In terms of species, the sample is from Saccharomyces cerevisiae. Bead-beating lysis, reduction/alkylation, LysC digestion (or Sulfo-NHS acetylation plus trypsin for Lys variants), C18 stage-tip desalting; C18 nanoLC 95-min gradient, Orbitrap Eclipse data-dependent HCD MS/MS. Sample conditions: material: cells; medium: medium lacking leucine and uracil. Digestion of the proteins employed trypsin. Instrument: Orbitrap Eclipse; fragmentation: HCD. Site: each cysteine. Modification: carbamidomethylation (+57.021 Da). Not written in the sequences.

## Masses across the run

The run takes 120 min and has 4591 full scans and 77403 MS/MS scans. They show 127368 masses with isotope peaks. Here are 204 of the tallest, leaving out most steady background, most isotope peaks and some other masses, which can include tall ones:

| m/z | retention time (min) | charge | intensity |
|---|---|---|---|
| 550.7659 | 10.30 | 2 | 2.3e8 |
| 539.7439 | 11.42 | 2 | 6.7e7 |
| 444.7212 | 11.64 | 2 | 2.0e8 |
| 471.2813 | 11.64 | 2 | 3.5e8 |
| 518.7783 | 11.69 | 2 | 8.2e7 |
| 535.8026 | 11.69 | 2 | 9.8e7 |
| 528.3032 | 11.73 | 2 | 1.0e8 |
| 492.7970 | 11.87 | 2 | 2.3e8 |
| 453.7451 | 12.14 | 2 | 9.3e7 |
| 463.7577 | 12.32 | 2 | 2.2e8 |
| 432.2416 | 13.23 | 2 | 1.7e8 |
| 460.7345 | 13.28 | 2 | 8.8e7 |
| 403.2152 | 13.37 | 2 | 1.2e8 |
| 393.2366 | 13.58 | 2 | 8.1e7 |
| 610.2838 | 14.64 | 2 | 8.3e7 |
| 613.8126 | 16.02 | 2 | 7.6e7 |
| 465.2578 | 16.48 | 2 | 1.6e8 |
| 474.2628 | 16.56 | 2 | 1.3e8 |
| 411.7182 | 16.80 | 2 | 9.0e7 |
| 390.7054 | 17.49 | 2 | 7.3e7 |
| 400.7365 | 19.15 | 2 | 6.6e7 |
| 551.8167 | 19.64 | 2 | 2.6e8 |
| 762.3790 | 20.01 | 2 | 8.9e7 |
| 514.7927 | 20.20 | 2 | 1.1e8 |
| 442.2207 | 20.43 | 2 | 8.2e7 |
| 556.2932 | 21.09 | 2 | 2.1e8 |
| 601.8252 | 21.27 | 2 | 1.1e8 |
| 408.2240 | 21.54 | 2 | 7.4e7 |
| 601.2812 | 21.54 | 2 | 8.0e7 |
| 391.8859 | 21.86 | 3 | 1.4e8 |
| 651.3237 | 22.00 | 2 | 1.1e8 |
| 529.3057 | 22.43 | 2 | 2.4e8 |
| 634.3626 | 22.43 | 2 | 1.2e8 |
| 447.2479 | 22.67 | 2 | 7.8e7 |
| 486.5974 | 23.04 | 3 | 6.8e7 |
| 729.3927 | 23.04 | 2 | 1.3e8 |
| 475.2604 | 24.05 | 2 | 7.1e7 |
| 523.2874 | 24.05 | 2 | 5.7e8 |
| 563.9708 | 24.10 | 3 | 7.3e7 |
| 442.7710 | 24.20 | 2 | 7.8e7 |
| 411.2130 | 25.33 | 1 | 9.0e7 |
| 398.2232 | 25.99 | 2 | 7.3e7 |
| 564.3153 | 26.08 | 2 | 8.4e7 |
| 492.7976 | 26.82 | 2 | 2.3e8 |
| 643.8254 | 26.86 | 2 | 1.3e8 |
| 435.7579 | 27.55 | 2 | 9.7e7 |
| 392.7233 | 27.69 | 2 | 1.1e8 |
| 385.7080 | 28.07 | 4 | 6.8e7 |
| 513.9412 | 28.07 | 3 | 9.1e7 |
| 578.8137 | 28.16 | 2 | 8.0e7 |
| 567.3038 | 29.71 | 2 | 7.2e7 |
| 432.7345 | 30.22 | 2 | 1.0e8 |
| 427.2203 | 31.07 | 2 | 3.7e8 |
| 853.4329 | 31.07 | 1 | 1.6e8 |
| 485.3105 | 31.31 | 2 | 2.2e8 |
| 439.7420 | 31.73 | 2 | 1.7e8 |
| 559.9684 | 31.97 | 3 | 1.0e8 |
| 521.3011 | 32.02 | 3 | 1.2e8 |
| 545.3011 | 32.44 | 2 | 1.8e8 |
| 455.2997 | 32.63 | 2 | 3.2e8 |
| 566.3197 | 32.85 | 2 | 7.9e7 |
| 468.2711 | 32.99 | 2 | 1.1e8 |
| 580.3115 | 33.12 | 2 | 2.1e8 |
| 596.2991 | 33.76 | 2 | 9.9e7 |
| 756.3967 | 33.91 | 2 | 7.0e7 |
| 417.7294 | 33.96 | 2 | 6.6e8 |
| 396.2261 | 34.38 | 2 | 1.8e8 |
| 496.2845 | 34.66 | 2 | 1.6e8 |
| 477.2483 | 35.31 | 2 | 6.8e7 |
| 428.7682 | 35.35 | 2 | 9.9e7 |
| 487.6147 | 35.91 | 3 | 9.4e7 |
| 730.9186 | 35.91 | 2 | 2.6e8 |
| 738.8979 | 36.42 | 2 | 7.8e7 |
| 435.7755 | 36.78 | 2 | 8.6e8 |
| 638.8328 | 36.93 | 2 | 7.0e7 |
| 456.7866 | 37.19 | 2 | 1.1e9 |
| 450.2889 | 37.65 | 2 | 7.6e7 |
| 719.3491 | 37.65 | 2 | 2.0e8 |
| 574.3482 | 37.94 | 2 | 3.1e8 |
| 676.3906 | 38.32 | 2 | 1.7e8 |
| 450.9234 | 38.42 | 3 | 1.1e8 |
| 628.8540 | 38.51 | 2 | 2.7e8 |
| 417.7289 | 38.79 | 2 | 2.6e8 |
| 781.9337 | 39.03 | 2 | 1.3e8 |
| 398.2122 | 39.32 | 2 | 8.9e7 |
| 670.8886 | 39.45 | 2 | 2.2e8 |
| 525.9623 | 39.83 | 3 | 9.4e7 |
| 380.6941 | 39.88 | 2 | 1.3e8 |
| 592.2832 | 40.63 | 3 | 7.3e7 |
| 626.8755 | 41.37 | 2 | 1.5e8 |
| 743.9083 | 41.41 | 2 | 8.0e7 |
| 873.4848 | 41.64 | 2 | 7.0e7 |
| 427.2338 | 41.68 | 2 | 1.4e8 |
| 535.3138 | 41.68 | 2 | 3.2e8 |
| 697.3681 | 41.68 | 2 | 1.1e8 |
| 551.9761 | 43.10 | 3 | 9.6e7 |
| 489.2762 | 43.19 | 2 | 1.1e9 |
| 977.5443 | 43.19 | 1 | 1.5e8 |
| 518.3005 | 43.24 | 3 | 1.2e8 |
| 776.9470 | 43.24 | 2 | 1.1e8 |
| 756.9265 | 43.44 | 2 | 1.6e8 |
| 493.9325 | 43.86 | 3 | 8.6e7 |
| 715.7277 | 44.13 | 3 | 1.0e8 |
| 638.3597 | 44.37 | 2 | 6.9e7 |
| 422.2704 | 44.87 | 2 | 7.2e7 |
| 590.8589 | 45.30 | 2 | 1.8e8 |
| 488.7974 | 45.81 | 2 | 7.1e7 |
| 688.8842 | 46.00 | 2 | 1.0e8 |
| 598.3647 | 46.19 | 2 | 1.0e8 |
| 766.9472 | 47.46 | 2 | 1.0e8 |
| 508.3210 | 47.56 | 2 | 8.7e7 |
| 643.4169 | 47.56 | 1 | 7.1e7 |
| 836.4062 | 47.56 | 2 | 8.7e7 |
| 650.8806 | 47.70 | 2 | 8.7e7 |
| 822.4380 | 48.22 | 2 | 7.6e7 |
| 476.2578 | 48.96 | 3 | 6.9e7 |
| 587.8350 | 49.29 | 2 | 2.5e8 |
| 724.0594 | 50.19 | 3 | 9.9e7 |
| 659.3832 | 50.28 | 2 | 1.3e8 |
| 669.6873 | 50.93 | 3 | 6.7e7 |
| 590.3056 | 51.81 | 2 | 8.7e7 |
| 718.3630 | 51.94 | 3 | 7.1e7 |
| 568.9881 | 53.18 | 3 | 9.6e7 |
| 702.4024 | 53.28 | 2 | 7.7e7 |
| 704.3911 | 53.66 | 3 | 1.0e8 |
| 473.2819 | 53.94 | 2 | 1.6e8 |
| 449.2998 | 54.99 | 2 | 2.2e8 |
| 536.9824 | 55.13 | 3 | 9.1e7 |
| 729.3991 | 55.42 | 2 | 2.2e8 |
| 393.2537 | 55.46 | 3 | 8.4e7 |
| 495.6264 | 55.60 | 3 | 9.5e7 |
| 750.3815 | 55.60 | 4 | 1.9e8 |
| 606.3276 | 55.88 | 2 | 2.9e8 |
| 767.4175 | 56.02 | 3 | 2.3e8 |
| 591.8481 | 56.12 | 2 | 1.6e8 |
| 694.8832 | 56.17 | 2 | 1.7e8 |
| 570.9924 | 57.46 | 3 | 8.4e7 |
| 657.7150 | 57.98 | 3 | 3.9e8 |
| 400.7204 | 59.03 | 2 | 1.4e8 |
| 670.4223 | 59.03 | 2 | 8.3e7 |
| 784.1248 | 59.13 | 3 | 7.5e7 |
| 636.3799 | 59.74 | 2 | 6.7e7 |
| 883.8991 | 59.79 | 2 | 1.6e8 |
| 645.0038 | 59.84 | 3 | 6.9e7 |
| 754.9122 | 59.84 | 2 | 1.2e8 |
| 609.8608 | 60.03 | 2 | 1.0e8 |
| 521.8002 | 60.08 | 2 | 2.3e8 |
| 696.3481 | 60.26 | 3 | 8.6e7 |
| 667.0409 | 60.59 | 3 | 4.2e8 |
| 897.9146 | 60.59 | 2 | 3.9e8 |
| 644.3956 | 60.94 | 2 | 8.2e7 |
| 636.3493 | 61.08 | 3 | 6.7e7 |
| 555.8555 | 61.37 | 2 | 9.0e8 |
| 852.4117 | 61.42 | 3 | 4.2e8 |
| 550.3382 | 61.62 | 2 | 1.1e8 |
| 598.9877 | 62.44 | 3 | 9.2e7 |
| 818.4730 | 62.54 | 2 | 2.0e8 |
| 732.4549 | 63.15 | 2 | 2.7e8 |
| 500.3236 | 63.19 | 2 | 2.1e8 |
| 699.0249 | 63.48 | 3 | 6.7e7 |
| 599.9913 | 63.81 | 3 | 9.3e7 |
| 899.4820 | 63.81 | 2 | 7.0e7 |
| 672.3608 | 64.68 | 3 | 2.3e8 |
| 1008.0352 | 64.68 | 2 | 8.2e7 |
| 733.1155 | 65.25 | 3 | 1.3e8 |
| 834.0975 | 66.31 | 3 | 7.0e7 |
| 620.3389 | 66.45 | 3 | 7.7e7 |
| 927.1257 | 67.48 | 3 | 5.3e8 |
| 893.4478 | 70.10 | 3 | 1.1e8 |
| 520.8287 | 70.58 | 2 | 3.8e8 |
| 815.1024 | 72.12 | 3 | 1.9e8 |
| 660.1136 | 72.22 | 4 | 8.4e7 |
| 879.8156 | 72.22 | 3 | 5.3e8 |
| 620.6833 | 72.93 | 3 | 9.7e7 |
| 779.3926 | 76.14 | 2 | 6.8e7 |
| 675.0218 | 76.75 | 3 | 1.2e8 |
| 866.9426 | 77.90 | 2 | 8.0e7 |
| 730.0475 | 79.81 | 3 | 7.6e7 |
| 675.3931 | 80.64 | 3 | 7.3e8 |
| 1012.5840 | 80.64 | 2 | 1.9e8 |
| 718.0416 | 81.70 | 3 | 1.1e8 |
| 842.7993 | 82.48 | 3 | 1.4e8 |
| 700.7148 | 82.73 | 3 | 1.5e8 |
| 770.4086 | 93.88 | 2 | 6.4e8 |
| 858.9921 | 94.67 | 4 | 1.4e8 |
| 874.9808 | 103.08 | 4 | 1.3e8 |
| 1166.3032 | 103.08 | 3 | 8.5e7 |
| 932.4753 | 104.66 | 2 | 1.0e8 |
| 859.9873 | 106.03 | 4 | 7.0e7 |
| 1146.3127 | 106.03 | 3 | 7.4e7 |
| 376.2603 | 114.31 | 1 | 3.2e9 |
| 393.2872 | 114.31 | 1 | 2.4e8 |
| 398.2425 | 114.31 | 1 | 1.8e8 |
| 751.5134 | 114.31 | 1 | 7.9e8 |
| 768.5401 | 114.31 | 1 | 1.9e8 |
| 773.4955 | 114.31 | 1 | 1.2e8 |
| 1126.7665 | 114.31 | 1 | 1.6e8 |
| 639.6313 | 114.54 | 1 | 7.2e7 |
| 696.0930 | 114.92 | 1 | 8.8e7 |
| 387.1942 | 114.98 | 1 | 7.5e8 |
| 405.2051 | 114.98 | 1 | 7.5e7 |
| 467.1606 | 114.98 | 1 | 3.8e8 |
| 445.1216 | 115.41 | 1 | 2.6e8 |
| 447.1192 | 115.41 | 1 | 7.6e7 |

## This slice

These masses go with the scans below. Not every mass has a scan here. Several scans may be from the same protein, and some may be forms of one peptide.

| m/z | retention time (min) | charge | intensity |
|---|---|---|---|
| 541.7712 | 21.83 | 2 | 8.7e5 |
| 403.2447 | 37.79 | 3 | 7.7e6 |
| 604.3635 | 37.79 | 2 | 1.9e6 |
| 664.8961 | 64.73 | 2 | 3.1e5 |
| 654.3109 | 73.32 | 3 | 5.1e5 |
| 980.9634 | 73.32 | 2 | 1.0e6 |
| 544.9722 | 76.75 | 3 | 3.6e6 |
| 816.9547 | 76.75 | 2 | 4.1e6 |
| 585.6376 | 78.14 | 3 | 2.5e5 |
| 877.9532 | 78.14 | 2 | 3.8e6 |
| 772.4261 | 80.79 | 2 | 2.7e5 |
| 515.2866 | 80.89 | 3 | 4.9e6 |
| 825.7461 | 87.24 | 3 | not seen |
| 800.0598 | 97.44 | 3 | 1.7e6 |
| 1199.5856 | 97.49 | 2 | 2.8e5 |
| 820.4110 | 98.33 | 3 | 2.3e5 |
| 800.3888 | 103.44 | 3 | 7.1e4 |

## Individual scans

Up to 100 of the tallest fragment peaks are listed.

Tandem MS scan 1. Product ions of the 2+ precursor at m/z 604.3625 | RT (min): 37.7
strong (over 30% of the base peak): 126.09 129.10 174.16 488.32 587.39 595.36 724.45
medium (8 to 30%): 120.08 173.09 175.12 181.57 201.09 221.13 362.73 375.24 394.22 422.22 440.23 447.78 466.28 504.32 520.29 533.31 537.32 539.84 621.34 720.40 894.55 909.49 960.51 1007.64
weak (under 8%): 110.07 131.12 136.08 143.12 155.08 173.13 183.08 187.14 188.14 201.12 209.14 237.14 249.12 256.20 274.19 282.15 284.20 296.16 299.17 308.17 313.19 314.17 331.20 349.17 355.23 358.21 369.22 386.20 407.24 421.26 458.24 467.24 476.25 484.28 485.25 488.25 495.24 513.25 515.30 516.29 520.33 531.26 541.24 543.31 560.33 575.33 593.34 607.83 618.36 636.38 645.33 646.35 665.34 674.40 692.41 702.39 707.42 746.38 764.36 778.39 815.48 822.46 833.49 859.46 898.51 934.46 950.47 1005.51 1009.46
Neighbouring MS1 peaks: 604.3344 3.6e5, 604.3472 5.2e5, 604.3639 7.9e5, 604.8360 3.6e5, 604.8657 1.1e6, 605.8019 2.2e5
Interpreted peaks:
724.45 y6
126.09 immonium K(ac)-NH3
587.39 y5
595.36 parent-H2O^2+
488.32 y4
894.55 y7
447.78 y7^2+
175.12 y1
375.24 y3
362.73 y6^2+
201.09 b2
504.32 y8^2+
1007.64 y8
173.09 a2
539.84 y9^2+
621.34 b5
720.40 b6
110.07 immonium H
183.08 b2-H2O
593.34 a5
274.19 y2
284.20 internal LK(ac)
484.28 b4
237.14 internal HV
308.17 internal K(ac)H
702.39 b6-H2O
314.17 b3
143.12 immonium K(ac)
815.48 b7-H2O
707.42 y6-NH3
296.16 b3-H2O
833.49 b7
201.12 internal TV
209.14 internal HV-CO
407.24 internal K(ac)HV
173.13 internal TV-CO
692.41 a6
256.20 internal LK(ac)-CO
358.21 y3-NH3
421.26 internal LK(ac)H
355.23 internal ALK(ac)
520.33 internal LK(ac)HV
Assignment: EALK(ac)HVITVR
Match confidence: very strong
Also possible: n/a

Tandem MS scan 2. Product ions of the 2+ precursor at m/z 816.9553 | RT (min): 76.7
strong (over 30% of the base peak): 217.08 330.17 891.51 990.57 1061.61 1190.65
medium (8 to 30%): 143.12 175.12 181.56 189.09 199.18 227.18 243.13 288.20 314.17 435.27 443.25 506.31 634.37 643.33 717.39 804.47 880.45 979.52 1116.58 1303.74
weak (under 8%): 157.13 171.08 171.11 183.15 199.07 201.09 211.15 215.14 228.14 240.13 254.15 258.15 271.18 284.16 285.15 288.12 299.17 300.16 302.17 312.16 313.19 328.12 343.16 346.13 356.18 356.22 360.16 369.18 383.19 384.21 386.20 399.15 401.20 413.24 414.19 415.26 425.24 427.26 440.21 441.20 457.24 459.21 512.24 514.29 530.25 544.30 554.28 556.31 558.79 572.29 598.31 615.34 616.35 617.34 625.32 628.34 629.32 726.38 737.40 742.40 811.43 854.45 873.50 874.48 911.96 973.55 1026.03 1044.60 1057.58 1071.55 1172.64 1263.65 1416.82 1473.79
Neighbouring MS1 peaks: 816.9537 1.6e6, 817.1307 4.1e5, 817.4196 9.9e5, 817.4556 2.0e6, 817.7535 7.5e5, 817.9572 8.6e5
Interpreted peaks:
891.51 y7
1061.61 y9
1190.65 y10
330.17 b3
217.08 b2
990.57 y8
1303.74 y11
804.47 y6
634.37 y5
175.12 y1
506.31 y4
435.27 y3
189.09 a2
243.13 internal EL
143.12 immonium K(ac)
199.18 internal LL-CO
443.25 b4
643.33 b6
227.18 internal LL
288.20 y2
314.17 internal LEA
312.16 b3-H2O
356.22 internal ELL
625.32 b6-H2O
1172.64 y10-H2O
572.29 b5
171.11 internal AV
554.28 b5-H2O
1416.82 y12
215.14 internal EL-CO
427.26 internal LLEA
415.26 a4
300.16 internal EAV
742.40 b7
425.24 b4-H2O
386.20 internal SK(ac)Q
874.48 y7-NH3
615.34 a6
811.43 b8-H2O
544.30 a5
617.34 y5-NH3
457.24 internal SK(ac)QA
258.15 internal SK(ac)
302.17 a3
299.17 internal K(ac)Q
271.18 y2-NH3
413.24 internal LEAV
973.55 y8-NH3
199.07 b2-H2O
240.13 internal SK(ac)-H2O
1044.60 y9-NH3
873.50 y7-H2O
201.09 internal EA
Assignment: SELLEAVSK(ac)QAFLR
Match confidence: very strong
Also possible: n/a

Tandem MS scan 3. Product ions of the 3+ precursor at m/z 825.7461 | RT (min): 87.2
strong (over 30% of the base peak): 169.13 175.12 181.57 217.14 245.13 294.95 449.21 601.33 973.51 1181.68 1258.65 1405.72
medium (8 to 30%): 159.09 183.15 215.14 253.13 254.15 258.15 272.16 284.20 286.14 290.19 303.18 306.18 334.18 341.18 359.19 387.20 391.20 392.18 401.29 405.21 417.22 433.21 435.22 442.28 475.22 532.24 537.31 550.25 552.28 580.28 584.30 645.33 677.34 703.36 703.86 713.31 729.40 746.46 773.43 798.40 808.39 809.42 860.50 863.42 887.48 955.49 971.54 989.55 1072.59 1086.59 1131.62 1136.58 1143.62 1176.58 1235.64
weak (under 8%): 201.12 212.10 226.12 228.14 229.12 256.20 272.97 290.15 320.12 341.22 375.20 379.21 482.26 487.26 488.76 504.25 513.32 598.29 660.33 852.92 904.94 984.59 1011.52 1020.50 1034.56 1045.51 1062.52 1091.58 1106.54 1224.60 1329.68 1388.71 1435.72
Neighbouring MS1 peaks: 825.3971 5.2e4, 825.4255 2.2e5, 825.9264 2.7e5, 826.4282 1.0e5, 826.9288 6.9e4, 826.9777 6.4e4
Interpreted peaks:
175.12 y1
677.34 b6
863.42 b7
746.46 y6
971.54 y8-H2O
159.09 immonium W
1136.58 y9
580.28 b10-NH3^2+
989.55 y8
1176.58 b10
401.29 y3
860.50 y7
1235.64 y10-CH4SO
488.76 b8^2+
1435.72 y12-CH4SO
379.21 b3
Assignment: HQLPSNWIEAYM(ox)ENPFTLIR
Match confidence: strong
Also possible: n/a

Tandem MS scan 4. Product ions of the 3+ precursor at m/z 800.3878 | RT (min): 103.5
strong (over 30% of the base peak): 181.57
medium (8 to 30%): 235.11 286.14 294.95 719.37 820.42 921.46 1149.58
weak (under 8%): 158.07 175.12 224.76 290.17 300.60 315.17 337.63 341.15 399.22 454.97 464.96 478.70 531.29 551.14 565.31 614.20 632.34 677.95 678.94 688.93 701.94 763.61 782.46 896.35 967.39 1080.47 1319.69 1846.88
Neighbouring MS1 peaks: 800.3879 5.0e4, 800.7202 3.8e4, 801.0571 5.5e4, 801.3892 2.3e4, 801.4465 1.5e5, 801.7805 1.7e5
Interpreted peaks:
921.46 y8
820.42 y7
719.37 y6
1149.58 y10
235.11 a2
175.12 y1
399.22 internal IK(ac)D
967.39 b8
632.34 y5
531.29 y4
896.35 b7
1319.69 y11
1080.47 b9
Assignment: N(deam)FNDEFQAIK(ac)DLTTSTLQDR
Match confidence: weak
Also possible: NFN(deam)DEFQAIK(ac)DLTTSTLQDR (very weak); NFNDEFQ(deam)AIK(ac)DLTTSTLQDR (very weak)

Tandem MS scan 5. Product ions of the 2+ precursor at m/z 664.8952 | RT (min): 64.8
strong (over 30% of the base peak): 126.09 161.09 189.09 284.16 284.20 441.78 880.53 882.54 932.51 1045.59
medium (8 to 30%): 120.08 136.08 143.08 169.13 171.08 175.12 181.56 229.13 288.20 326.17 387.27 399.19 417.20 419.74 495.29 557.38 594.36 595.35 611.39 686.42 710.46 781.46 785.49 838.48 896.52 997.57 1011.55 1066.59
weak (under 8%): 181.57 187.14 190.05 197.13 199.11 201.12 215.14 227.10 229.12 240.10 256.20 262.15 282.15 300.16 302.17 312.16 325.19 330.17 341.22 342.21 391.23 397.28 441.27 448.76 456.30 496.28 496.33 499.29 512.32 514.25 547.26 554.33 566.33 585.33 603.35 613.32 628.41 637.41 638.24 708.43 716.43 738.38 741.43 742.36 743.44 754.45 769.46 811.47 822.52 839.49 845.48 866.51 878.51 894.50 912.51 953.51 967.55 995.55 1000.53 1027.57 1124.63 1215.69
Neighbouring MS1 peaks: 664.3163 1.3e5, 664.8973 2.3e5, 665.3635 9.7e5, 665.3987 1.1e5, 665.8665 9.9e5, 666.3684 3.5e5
Interpreted peaks:
1045.59 y9
932.51 y8
126.09 immonium K(ac)-NH3
284.20 b2
175.12 y1
595.35 b5-H2O
716.43 y6
256.20 a2
397.28 b3
845.48 y7
456.30 y4-H2O
1215.69 y10
603.35 y5
262.15 y2
708.43 b6-H2O
585.33 y5-H2O
Assignment: IK(ac)ISELEIVSR
Match confidence: very strong
Also possible: n/a

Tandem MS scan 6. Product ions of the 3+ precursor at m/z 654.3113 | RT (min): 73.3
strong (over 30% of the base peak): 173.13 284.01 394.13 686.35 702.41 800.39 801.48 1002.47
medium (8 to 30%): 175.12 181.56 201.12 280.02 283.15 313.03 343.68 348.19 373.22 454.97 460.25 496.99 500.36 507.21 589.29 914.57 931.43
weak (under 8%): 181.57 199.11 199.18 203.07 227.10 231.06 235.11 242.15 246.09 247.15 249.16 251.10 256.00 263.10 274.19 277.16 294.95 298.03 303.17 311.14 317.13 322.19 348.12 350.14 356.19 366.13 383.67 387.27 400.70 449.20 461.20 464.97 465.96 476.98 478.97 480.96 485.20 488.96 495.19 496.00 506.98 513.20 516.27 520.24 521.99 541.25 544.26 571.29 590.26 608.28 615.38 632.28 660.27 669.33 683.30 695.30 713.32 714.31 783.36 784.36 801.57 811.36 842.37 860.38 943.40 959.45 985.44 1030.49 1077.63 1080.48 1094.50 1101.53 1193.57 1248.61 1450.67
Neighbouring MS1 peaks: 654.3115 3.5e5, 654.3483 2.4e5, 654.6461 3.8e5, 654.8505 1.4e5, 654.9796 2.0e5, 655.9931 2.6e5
Interpreted peaks:
686.35 y6
173.13 a2
800.39 y7
1002.47 y9
460.25 y4
931.43 y8
343.68 y6^2+
201.12 b2
283.15 internal FY-CO
589.29 y5
373.22 y3
348.19 b3
175.12 y1
1101.53 y10
366.13 internal YSD
513.20 internal FYSD
350.14 internal SDF
985.44 y9-NH3
1450.67 y13
246.09 internal MN
669.33 y6-NH3
199.11 internal PT
311.14 internal FY
860.38 b7
348.12 internal YSD-H2O
695.30 b6-H2O
842.37 b7-H2O
235.11 internal DF-CO
356.19 y3-NH3
227.10 internal PE
263.10 internal DF
449.20 internal SDFV
959.45 b8
1248.61 y11
317.13 internal AMN
713.32 b6
251.10 internal YS
203.07 internal SD
571.29 y5-H2O
247.15 internal FV
1030.49 b9
783.36 y7-NH3
400.70 y7^2+
Assignment: SIFYSDFVAMNPESPTR
Match confidence: very strong
Also possible: n/a

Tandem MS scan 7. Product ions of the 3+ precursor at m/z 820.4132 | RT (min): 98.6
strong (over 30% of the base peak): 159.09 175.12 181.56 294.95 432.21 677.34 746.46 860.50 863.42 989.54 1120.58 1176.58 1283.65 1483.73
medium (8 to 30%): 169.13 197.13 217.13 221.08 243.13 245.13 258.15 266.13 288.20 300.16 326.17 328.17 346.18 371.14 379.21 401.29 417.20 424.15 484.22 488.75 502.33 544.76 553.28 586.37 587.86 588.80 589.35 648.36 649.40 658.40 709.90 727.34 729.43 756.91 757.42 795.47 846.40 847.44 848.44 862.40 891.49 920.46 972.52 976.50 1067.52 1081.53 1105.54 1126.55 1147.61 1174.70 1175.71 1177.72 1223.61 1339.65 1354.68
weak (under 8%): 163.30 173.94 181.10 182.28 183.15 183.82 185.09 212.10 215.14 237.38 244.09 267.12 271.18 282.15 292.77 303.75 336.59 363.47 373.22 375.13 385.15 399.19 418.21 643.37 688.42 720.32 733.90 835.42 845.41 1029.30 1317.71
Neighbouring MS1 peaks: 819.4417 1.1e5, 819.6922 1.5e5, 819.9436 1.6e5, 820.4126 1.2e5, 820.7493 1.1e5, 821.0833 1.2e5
Compared with scan 3, the neutral mass is about 16.00 Da lighter. Recurring here: that scan's b7, b8^2+, b10, y1, y3, y6, y7 and y8. Moved by the same mass: that scan's y9 to 1120.58.
Interpreted peaks:
863.42 b7
989.54 y8
746.46 y6
677.34 b6
860.50 y7
1120.58 y9
159.09 immonium W
1176.58 b10
1283.65 y10
1483.73 y12
175.12 y1
432.21 b7^2+
1354.68 y11
553.28 b9^2+
976.50 b8
379.21 b3
488.75 b8^2+
1105.54 b9
1339.65 b11
502.33 y4
588.80 b10^2+
266.13 b2
544.76 b9-NH3^2+
245.13 internal PF
401.29 y3
729.43 y6-NH3
727.34 internal PSNWIE
424.15 internal YME
243.13 internal IE
197.13 internal TL-H2O
346.18 internal PFT
288.20 y2
649.40 y5
217.13 internal PF-CO
972.52 y8-NH3
328.17 internal PFT-H2O
835.42 a7
271.18 y2-NH3
845.41 b7-H2O
244.09 internal EN
375.13 internal MEN
212.10 internal NP
215.14 internal TL
185.09 internal PS
Assignment: HQLPSNWIEAYMENPFTLIR
Match confidence: very strong
Also possible: n/a

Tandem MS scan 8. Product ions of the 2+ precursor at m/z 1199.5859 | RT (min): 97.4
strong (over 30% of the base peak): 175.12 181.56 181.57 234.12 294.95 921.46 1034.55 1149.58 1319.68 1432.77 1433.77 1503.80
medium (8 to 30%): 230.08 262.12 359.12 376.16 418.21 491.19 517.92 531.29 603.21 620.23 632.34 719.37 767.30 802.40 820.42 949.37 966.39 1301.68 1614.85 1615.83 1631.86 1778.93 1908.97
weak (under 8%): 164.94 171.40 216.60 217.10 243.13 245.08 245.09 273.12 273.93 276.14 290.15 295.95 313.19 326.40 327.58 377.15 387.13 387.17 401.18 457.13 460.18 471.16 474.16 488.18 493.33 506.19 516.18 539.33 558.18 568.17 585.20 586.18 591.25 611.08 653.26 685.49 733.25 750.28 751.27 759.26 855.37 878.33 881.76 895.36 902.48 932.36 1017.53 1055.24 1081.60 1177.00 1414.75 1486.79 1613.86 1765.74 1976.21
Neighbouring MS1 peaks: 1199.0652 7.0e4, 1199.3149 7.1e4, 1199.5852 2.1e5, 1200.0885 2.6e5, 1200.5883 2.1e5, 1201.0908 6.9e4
Interpreted peaks:
1319.68 y11
1503.80 y13
1149.58 y10
1433.77 y12 13C
1034.55 y9
1432.77 y12
921.46 y8
175.12 y1
234.12 a2
719.37 y6
1631.86 y14
820.42 y7
262.12 b2
1778.93 y15
418.21 y3
1614.85 y14-NH3
359.12 internal NDE
603.21 b5-NH3
632.34 y5
491.19 b4
620.23 b5
966.39 b8
376.16 b3
802.40 y7-H2O
230.08 internal ND
949.37 b8-NH3
531.29 y4
1301.68 y11-H2O
767.30 b6
1613.86 y14-H2O
290.15 y2
506.19 internal FNDE
377.15 internal FND
750.28 b6-NH3
1017.53 y9-NH3
401.18 y3-NH3
245.08 internal DE
1414.75 y12-H2O
878.33 b7-NH3
895.36 b7
313.19 internal QAI
245.09 b2-NH3
474.16 b4-NH3
276.14 internal FQ
273.12 y2-NH3
Assignment: NFNDEFQAIK(ac)DLTTSTLQDR
Match confidence: very strong
Also possible: n/a

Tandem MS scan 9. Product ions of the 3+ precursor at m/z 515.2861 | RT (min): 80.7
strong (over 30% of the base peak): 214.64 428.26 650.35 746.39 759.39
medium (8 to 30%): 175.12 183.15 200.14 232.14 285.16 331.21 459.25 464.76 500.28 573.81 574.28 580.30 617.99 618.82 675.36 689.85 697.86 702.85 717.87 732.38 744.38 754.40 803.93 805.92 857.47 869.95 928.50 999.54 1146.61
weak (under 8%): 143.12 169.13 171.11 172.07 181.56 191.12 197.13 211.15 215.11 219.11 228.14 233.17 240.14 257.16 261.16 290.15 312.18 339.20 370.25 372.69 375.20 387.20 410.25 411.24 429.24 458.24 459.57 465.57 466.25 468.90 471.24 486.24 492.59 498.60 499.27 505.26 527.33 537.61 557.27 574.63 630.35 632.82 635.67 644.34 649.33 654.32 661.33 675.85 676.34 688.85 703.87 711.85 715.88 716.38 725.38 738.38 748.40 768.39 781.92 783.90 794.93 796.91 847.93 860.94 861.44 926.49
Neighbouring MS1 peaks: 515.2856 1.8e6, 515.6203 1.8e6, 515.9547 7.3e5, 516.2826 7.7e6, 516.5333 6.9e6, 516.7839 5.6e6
Interpreted peaks:
744.38 y5
928.50 y7
999.54 y8
857.47 y6
285.16 b3
574.28 y4
175.12 y1
1146.61 y9
500.28 y8^2+
459.25 y3
573.81 y9^2+
464.76 y7^2+
171.11 b2
429.24 y6^2+
290.15 internal FAA
312.18 y2
372.69 y5^2+
143.12 a2
375.20 internal NLF
716.38 y12^2+ 13C
630.35 y10^2+
715.88 y12^2+
257.16 a3
Assignment: LGNLFAALK(ac)DFHR
Match confidence: very strong
Also possible: n/a

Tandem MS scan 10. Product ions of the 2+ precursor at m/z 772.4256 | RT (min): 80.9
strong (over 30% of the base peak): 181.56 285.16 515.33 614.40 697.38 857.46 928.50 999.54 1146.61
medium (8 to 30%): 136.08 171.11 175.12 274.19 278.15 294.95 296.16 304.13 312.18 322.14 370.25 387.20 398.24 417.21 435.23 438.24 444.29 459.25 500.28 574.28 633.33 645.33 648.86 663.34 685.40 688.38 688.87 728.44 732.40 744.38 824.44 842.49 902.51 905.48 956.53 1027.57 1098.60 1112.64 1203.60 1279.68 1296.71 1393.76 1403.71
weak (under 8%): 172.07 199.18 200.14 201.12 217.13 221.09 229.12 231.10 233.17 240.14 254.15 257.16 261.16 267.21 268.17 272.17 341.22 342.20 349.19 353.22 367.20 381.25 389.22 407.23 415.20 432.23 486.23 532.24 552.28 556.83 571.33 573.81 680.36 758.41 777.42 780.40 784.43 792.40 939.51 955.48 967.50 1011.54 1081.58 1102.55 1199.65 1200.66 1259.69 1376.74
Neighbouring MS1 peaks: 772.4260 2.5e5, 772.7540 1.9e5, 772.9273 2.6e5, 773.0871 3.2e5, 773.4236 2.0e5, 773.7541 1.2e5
The same neutral mass as scan 9, at another charge and at about the same time. Shared peaks include that scan's y3, y4, y5, y6, y7, y8, y9 and y9^2+.
Interpreted peaks:
999.54 y8
1146.61 y9
285.16 b3
928.50 y7
857.46 y6
175.12 y1
744.38 y5
370.25 a4
459.25 y3
574.28 y4
398.24 b4
171.11 b2
312.18 y2
257.16 a3
1259.69 y10
432.23 internal GNLF
573.81 y9^2+
Assignment: LGNLFAALK(ac)DFHR
Match confidence: very strong
Also possible: n/a

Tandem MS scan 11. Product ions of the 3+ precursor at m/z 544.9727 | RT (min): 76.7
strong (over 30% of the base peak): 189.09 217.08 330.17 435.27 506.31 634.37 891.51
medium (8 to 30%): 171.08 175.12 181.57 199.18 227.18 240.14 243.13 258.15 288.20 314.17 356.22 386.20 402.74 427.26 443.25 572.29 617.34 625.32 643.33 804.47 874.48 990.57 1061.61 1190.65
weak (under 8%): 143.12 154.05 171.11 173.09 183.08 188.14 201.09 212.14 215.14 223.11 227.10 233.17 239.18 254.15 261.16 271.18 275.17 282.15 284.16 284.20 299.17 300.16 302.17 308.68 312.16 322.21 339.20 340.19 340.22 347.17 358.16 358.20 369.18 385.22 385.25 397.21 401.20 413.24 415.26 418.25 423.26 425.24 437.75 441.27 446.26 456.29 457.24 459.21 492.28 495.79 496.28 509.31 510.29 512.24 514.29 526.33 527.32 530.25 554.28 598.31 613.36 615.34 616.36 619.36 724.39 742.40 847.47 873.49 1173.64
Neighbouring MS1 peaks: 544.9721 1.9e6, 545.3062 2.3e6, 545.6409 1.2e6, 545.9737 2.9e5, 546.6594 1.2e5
The same neutral mass as scan 2, in a different charge state and at about the same time. Shared peaks include scan 2's y3, y4, y5, y6, y7, y8, y9 and y10.
Interpreted peaks:
634.37 y5
891.51 y7
506.31 y4
217.08 b2
189.09 a2
330.17 b3
435.27 y3
804.47 y6
175.12 y1
990.57 y8
258.15 internal SK(ac)
243.13 internal EL
314.17 internal LEA
617.34 y5-NH3
1061.61 y9
199.18 internal LL-CO
643.33 b6
288.20 y2
1190.65 y10
227.18 internal LL
874.48 y7-NH3
427.26 internal LLEA
625.32 b6-H2O
572.29 b5
356.22 internal ELL
240.14 internal SK(ac)-H2O
443.25 b4
402.74 y6^2+
386.20 internal SK(ac)Q
446.26 y7^2+
201.09 internal EA
215.14 internal EL-CO
299.17 internal K(ac)Q
554.28 b5-H2O
742.40 b7
143.12 immonium K(ac)
873.49 y7-H2O
261.16 internal FL
312.16 b3-H2O
615.34 a6
437.75 y7-NH3^2+
413.24 internal LEAV
425.24 b4-H2O
302.17 a3
271.18 y2-NH3
415.26 a4
173.09 internal EA-CO
183.08 internal EA-H2O
171.11 internal AV
300.16 internal EAV
457.24 internal SK(ac)QA
495.79 y8^2+
282.15 internal EAV-H2O
724.39 b7-H2O
418.25 y3-NH3
233.17 internal FL-CO
347.17 internal QAF
Assignment: SELLEAVSK(ac)QAFLR
Match confidence: very strong
Also possible: n/a

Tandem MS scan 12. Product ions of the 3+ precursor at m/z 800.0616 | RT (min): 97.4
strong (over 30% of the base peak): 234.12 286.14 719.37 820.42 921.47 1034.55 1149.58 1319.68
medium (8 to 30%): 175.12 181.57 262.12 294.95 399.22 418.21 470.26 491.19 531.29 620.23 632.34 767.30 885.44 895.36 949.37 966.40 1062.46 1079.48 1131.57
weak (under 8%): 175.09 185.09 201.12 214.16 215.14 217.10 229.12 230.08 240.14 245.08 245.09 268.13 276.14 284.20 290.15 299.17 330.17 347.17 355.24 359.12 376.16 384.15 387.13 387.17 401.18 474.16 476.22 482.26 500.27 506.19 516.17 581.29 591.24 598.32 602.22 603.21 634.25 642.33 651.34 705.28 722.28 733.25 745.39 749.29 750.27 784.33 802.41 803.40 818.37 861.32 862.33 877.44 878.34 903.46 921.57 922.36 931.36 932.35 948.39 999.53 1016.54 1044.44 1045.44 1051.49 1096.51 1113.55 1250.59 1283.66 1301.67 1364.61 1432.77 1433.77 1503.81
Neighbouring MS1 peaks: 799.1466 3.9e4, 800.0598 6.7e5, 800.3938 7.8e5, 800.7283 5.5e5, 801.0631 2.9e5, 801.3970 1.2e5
Same neutral mass as scan 8, in a different charge state and at about the same time. Recurring here: scan 8's y6, y7, y8, y9, y10, y11, y12 and y13.
Interpreted peaks:
921.47 y8
820.42 y7
1149.58 y10
719.37 y6
286.14 internal K(ac)D
1034.55 y9
1319.68 y11
234.12 a2
632.34 y5
966.40 b8
399.22 internal IK(ac)D
531.29 y4
262.12 b2
175.12 y1
418.21 y3
1079.48 b9
949.37 b8-NH3
620.23 b5
1062.46 b9-NH3
895.36 b7
470.26 internal AIK(ac)D
1131.57 y10-H2O
491.19 b4
767.30 b6
201.12 internal DL-CO
290.15 y2
359.12 internal NDE
878.34 b7-NH3
903.46 y8-H2O
506.19 internal FNDE
1364.61 b11
750.27 b6-NH3
1301.67 y11-H2O
276.14 internal FQ
347.17 internal FQA
603.21 b5-NH3
1503.81 y13
1433.77 y12 13C
602.22 b5-H2O
355.24 internal AIK(ac)
1432.77 y12
245.09 b2-NH3
284.20 internal IK(ac)
401.18 y3-NH3
230.08 internal ND
500.27 internal K(ac)DLT
245.08 internal DE
376.16 b3
476.22 internal EFQA
474.16 b4-NH3
749.29 b6-H2O
330.17 internal DLT
802.41 y7-H2O
651.34 y11-H2O^2+
215.14 internal LT
1051.49 a9
1016.54 y9-H2O
229.12 internal DL
948.39 b8-H2O
Assignment: NFNDEFQAIK(ac)DLTTSTLQDR
Match confidence: very strong
Also possible: n/a

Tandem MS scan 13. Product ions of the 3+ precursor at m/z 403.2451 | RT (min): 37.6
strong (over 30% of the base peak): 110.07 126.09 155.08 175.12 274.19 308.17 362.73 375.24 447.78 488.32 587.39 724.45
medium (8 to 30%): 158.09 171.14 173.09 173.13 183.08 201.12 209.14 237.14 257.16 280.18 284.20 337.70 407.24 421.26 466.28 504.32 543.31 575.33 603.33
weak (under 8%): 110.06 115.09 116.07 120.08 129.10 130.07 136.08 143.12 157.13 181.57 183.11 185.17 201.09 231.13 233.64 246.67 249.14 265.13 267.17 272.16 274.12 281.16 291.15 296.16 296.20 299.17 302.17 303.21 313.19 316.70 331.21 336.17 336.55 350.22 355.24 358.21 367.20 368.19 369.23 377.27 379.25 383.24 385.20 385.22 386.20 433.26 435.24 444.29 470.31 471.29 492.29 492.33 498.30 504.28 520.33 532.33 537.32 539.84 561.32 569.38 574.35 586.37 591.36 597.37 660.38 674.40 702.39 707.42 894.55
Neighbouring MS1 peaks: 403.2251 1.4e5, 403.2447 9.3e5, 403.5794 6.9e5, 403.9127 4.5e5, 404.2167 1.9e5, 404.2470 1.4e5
Same neutral mass as scan 1, at another charge and at about the same time. Recurring here: that scan's y4, y5, y6, y6^2+, y7, y7^2+, y8^2+ and y9^2+.
Interpreted peaks:
488.32 y4
587.39 y5
375.24 y3
724.45 y6
362.73 y6^2+
175.12 y1
126.09 immonium K(ac)-NH3
447.78 y7^2+
110.07 immonium H
308.17 internal K(ac)H
274.19 y2
421.26 internal LK(ac)H
209.14 internal HV-CO
237.14 internal HV
603.33 b5-H2O
173.09 a2
158.09 y1-NH3
183.08 b2-H2O
407.24 internal K(ac)HV
201.12 internal TV
280.18 internal K(ac)H-CO
284.20 internal LK(ac)
173.13 internal TV-CO
257.16 y2-NH3
504.32 y8^2+
358.21 y3-NH3
520.33 internal LK(ac)HV
894.55 y7
702.39 b6-H2O
470.31 y4-H2O
471.29 y4-NH3
492.29 internal ALK(ac)H
707.42 y6-NH3
355.24 internal ALK(ac)
302.17 b5-H2O^2+
539.84 y9^2+
201.09 b2
143.12 immonium K(ac)
350.22 internal HVI
336.55 y8^3+
183.11 internal TV-H2O
569.38 y5-H2O
296.16 b3-H2O
Assignment: EALK(ac)HVITVR
Match confidence: very strong
Also possible: n/a

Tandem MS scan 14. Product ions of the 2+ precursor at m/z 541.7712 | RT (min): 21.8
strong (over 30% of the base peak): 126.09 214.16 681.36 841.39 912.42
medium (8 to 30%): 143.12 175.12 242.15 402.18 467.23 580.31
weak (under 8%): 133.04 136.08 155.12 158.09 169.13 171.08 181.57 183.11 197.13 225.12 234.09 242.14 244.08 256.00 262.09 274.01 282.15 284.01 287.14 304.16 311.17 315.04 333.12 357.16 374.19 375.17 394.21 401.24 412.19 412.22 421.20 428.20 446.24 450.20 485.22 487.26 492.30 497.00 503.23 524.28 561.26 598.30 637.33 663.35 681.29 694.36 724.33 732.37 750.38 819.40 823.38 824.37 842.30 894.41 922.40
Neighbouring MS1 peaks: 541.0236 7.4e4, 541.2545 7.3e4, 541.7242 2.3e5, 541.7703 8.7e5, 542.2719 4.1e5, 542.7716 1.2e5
Interpreted peaks:
841.39 y6
126.09 immonium K(ac)-NH3
912.42 y7
214.16 a2
681.36 y5
242.15 b2
467.23 y3
580.31 y4
175.12 y1
402.18 b3
143.12 a1
304.16 y2
450.20 y3-NH3
136.08 immonium Y
824.37 y6-NH3
485.22 b4-H2O
823.38 y6-H2O
357.16 internal CTI-H2O
133.04 immonium C(cam)
225.12 b2-NH3
421.20 y6^2+
262.09 internal CT
663.35 y5-H2O
234.09 internal CT-CO
375.17 internal CTI
503.23 b4
287.14 y2-NH3
158.09 y1-NH3
282.15 y4-NH3^2+
598.30 b5-H2O
333.12 internal ACT
412.19 y6-H2O^2+
894.41 y7-H2O
374.19 a3
244.08 internal CT-H2O
Assignment: K(ac)ACTIYER
Match confidence: very strong
Also possible: n/a

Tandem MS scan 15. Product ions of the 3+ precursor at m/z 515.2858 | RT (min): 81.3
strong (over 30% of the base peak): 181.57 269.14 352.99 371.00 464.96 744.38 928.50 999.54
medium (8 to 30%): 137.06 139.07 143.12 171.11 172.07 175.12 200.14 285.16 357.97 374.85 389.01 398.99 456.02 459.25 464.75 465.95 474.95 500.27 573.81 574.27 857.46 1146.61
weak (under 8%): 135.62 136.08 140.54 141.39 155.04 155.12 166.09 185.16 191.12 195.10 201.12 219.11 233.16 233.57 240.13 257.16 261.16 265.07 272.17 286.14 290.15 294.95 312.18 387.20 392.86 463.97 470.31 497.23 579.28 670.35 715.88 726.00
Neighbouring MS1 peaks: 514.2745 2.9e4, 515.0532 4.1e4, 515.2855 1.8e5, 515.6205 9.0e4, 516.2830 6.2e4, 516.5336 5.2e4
The same precursor as scan 9. The peaks in common include that scan's y6, y7, y7^2+, y8, y8^2+, y9, y9^2+ and y12^2+.
Interpreted peaks:
999.54 y8
928.50 y7
744.38 y5
285.16 b3
574.27 y4
857.46 y6
573.81 y9^2+
1146.61 y9
464.75 y7^2+
500.27 y8^2+
459.25 y3
171.11 b2
175.12 y1
143.12 a2
312.18 y2
290.15 internal FAA
257.16 a3
715.88 y12^2+
Assignment: LGNLFAALK(ac)DFHR
Match confidence: very strong
Also possible: n/a

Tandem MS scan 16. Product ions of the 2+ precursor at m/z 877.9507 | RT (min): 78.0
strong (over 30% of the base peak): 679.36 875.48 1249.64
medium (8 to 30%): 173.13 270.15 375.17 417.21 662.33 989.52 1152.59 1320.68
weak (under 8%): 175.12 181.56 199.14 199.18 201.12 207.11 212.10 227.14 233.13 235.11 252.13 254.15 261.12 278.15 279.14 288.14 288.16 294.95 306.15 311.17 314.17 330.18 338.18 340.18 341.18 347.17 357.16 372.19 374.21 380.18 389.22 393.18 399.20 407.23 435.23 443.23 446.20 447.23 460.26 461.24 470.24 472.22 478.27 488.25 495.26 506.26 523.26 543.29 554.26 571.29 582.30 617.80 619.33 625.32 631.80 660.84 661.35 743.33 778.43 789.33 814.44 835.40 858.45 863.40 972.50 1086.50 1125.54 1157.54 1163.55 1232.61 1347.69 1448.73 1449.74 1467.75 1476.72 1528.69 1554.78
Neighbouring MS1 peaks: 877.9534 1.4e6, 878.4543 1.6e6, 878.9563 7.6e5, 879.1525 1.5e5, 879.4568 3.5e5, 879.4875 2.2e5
Interpreted peaks:
1249.64 y10
679.36 y5
875.48 y7
375.17 internal PYN
989.52 y8
1320.68 y11
270.15 b3-H2O
662.33 y5-NH3
173.13 a2
417.21 b4-H2O
1152.59 y9
261.12 internal PY
288.16 b3
201.12 b2
233.13 internal PY-CO
235.11 internal SF
582.30 y4
488.25 b5-H2O
306.15 internal SFA
571.29 internal PYNPV
1554.78 y13
207.11 internal SF-CO
506.26 b5
778.43 y6
625.32 y10^2+
478.27 a5
175.12 y1
1467.75 y12
472.22 internal PYNP
446.20 internal APYN
338.18 y2
1232.61 y10-NH3
407.23 a4
660.84 y11^2+
288.14 internal SFA-H2O
435.23 b4
863.40 b8-NH3
311.17 internal NPV
972.50 y8-NH3
495.26 y8^2+
212.10 internal NP
858.45 y7-NH3
Assignment: SLSFAPYNPVPPFYR
Match confidence: very strong
Also possible: n/a

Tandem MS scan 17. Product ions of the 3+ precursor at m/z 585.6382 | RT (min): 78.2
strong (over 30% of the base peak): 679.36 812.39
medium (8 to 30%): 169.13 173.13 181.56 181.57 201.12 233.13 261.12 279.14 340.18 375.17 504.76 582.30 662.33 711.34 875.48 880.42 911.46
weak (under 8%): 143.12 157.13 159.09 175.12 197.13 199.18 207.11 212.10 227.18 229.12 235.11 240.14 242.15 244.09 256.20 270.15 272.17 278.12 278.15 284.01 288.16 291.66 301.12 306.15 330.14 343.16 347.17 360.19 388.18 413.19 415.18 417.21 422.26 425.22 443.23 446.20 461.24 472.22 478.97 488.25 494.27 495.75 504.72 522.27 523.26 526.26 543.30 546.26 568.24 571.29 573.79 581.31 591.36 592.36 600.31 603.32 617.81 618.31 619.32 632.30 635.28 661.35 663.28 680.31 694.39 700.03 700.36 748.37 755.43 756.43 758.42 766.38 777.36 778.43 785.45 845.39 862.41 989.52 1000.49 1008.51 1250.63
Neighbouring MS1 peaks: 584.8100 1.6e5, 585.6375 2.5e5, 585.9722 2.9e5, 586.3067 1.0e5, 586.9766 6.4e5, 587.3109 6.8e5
Same neutral mass as scan 16, in a different charge state and at about the same time. The peaks in common include that scan's b2, b3, y1, y4, y5, y6, y7 and y8.
Interpreted peaks:
679.36 y5
173.13 a2
375.17 internal PYN
875.48 y7
169.13 internal PV-CO
201.12 b2
340.18 y5^2+
261.12 internal PY
662.33 y5-NH3
880.42 b8
582.30 y4
233.13 internal PY-CO
175.12 y1
197.13 internal PV
488.25 b5-H2O
862.41 b8-H2O
288.16 b3
446.20 internal APYN
235.11 internal SF
270.15 b3-H2O
417.21 b4-H2O
766.38 b7
472.22 internal PYNP
603.32 b6
291.66 y4^2+
989.52 y8
207.11 internal SF-CO
778.43 y6
212.10 internal NP
306.15 internal SFA
748.37 b7-H2O
278.12 internal YN
Assignment: SLSFAPYNPVPPFYR
Match confidence: very strong
Also possible: n/a

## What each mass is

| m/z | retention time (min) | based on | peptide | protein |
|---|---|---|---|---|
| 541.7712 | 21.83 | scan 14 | K(ac)ACTIYER | CLU1 |
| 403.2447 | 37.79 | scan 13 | EALK(ac)HVITVR | CLU1 |
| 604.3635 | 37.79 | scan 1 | EALK(ac)HVITVR | CLU1 |
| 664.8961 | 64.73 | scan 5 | IK(ac)ISELEIVSR | CLU1 |
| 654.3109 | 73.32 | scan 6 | SIFYSDFVAMNPESPTR | CLU1 |
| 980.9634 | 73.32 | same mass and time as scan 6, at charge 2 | SIFYSDFVAMNPESPTR | CLU1 |
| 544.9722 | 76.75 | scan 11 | SELLEAVSK(ac)QAFLR | CLU1 |
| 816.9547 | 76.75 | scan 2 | SELLEAVSK(ac)QAFLR | CLU1 |
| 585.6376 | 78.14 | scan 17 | SLSFAPYNPVPPFYR | CLU1 |
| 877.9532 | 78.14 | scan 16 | SLSFAPYNPVPPFYR | CLU1 |
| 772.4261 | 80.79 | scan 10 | LGNLFAALK(ac)DFHR | CLU1 |
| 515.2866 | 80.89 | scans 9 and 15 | LGNLFAALK(ac)DFHR | CLU1 |
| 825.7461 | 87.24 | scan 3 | HQLPSNWIEAYM(ox)ENPFTLIR | CLU1 |
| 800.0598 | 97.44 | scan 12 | NFNDEFQAIK(ac)DLTTSTLQDR | CLU1 |
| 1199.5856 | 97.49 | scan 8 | NFNDEFQAIK(ac)DLTTSTLQDR | CLU1 |
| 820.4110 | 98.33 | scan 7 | HQLPSNWIEAYMENPFTLIR | CLU1 |
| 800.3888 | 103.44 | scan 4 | N(deam)FNDEFQAIK(ac)DLTTSTLQDR (uncertain) | CLU1 |

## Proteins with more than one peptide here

- Scans 1, 2, 3, 4, 5, 6, 7, 8, 9, 10, 11, 12, 13, 14, 15, 16 and 17: 9 peptides of Clustered mitochondria protein 1 (CLU1, Q03690). These scans cover residues 112-121, 219-233, 360-379, 403-419, 809-819, 879-892, 895-914, 1045-1052 and 1154-1166 of its 1277 residues.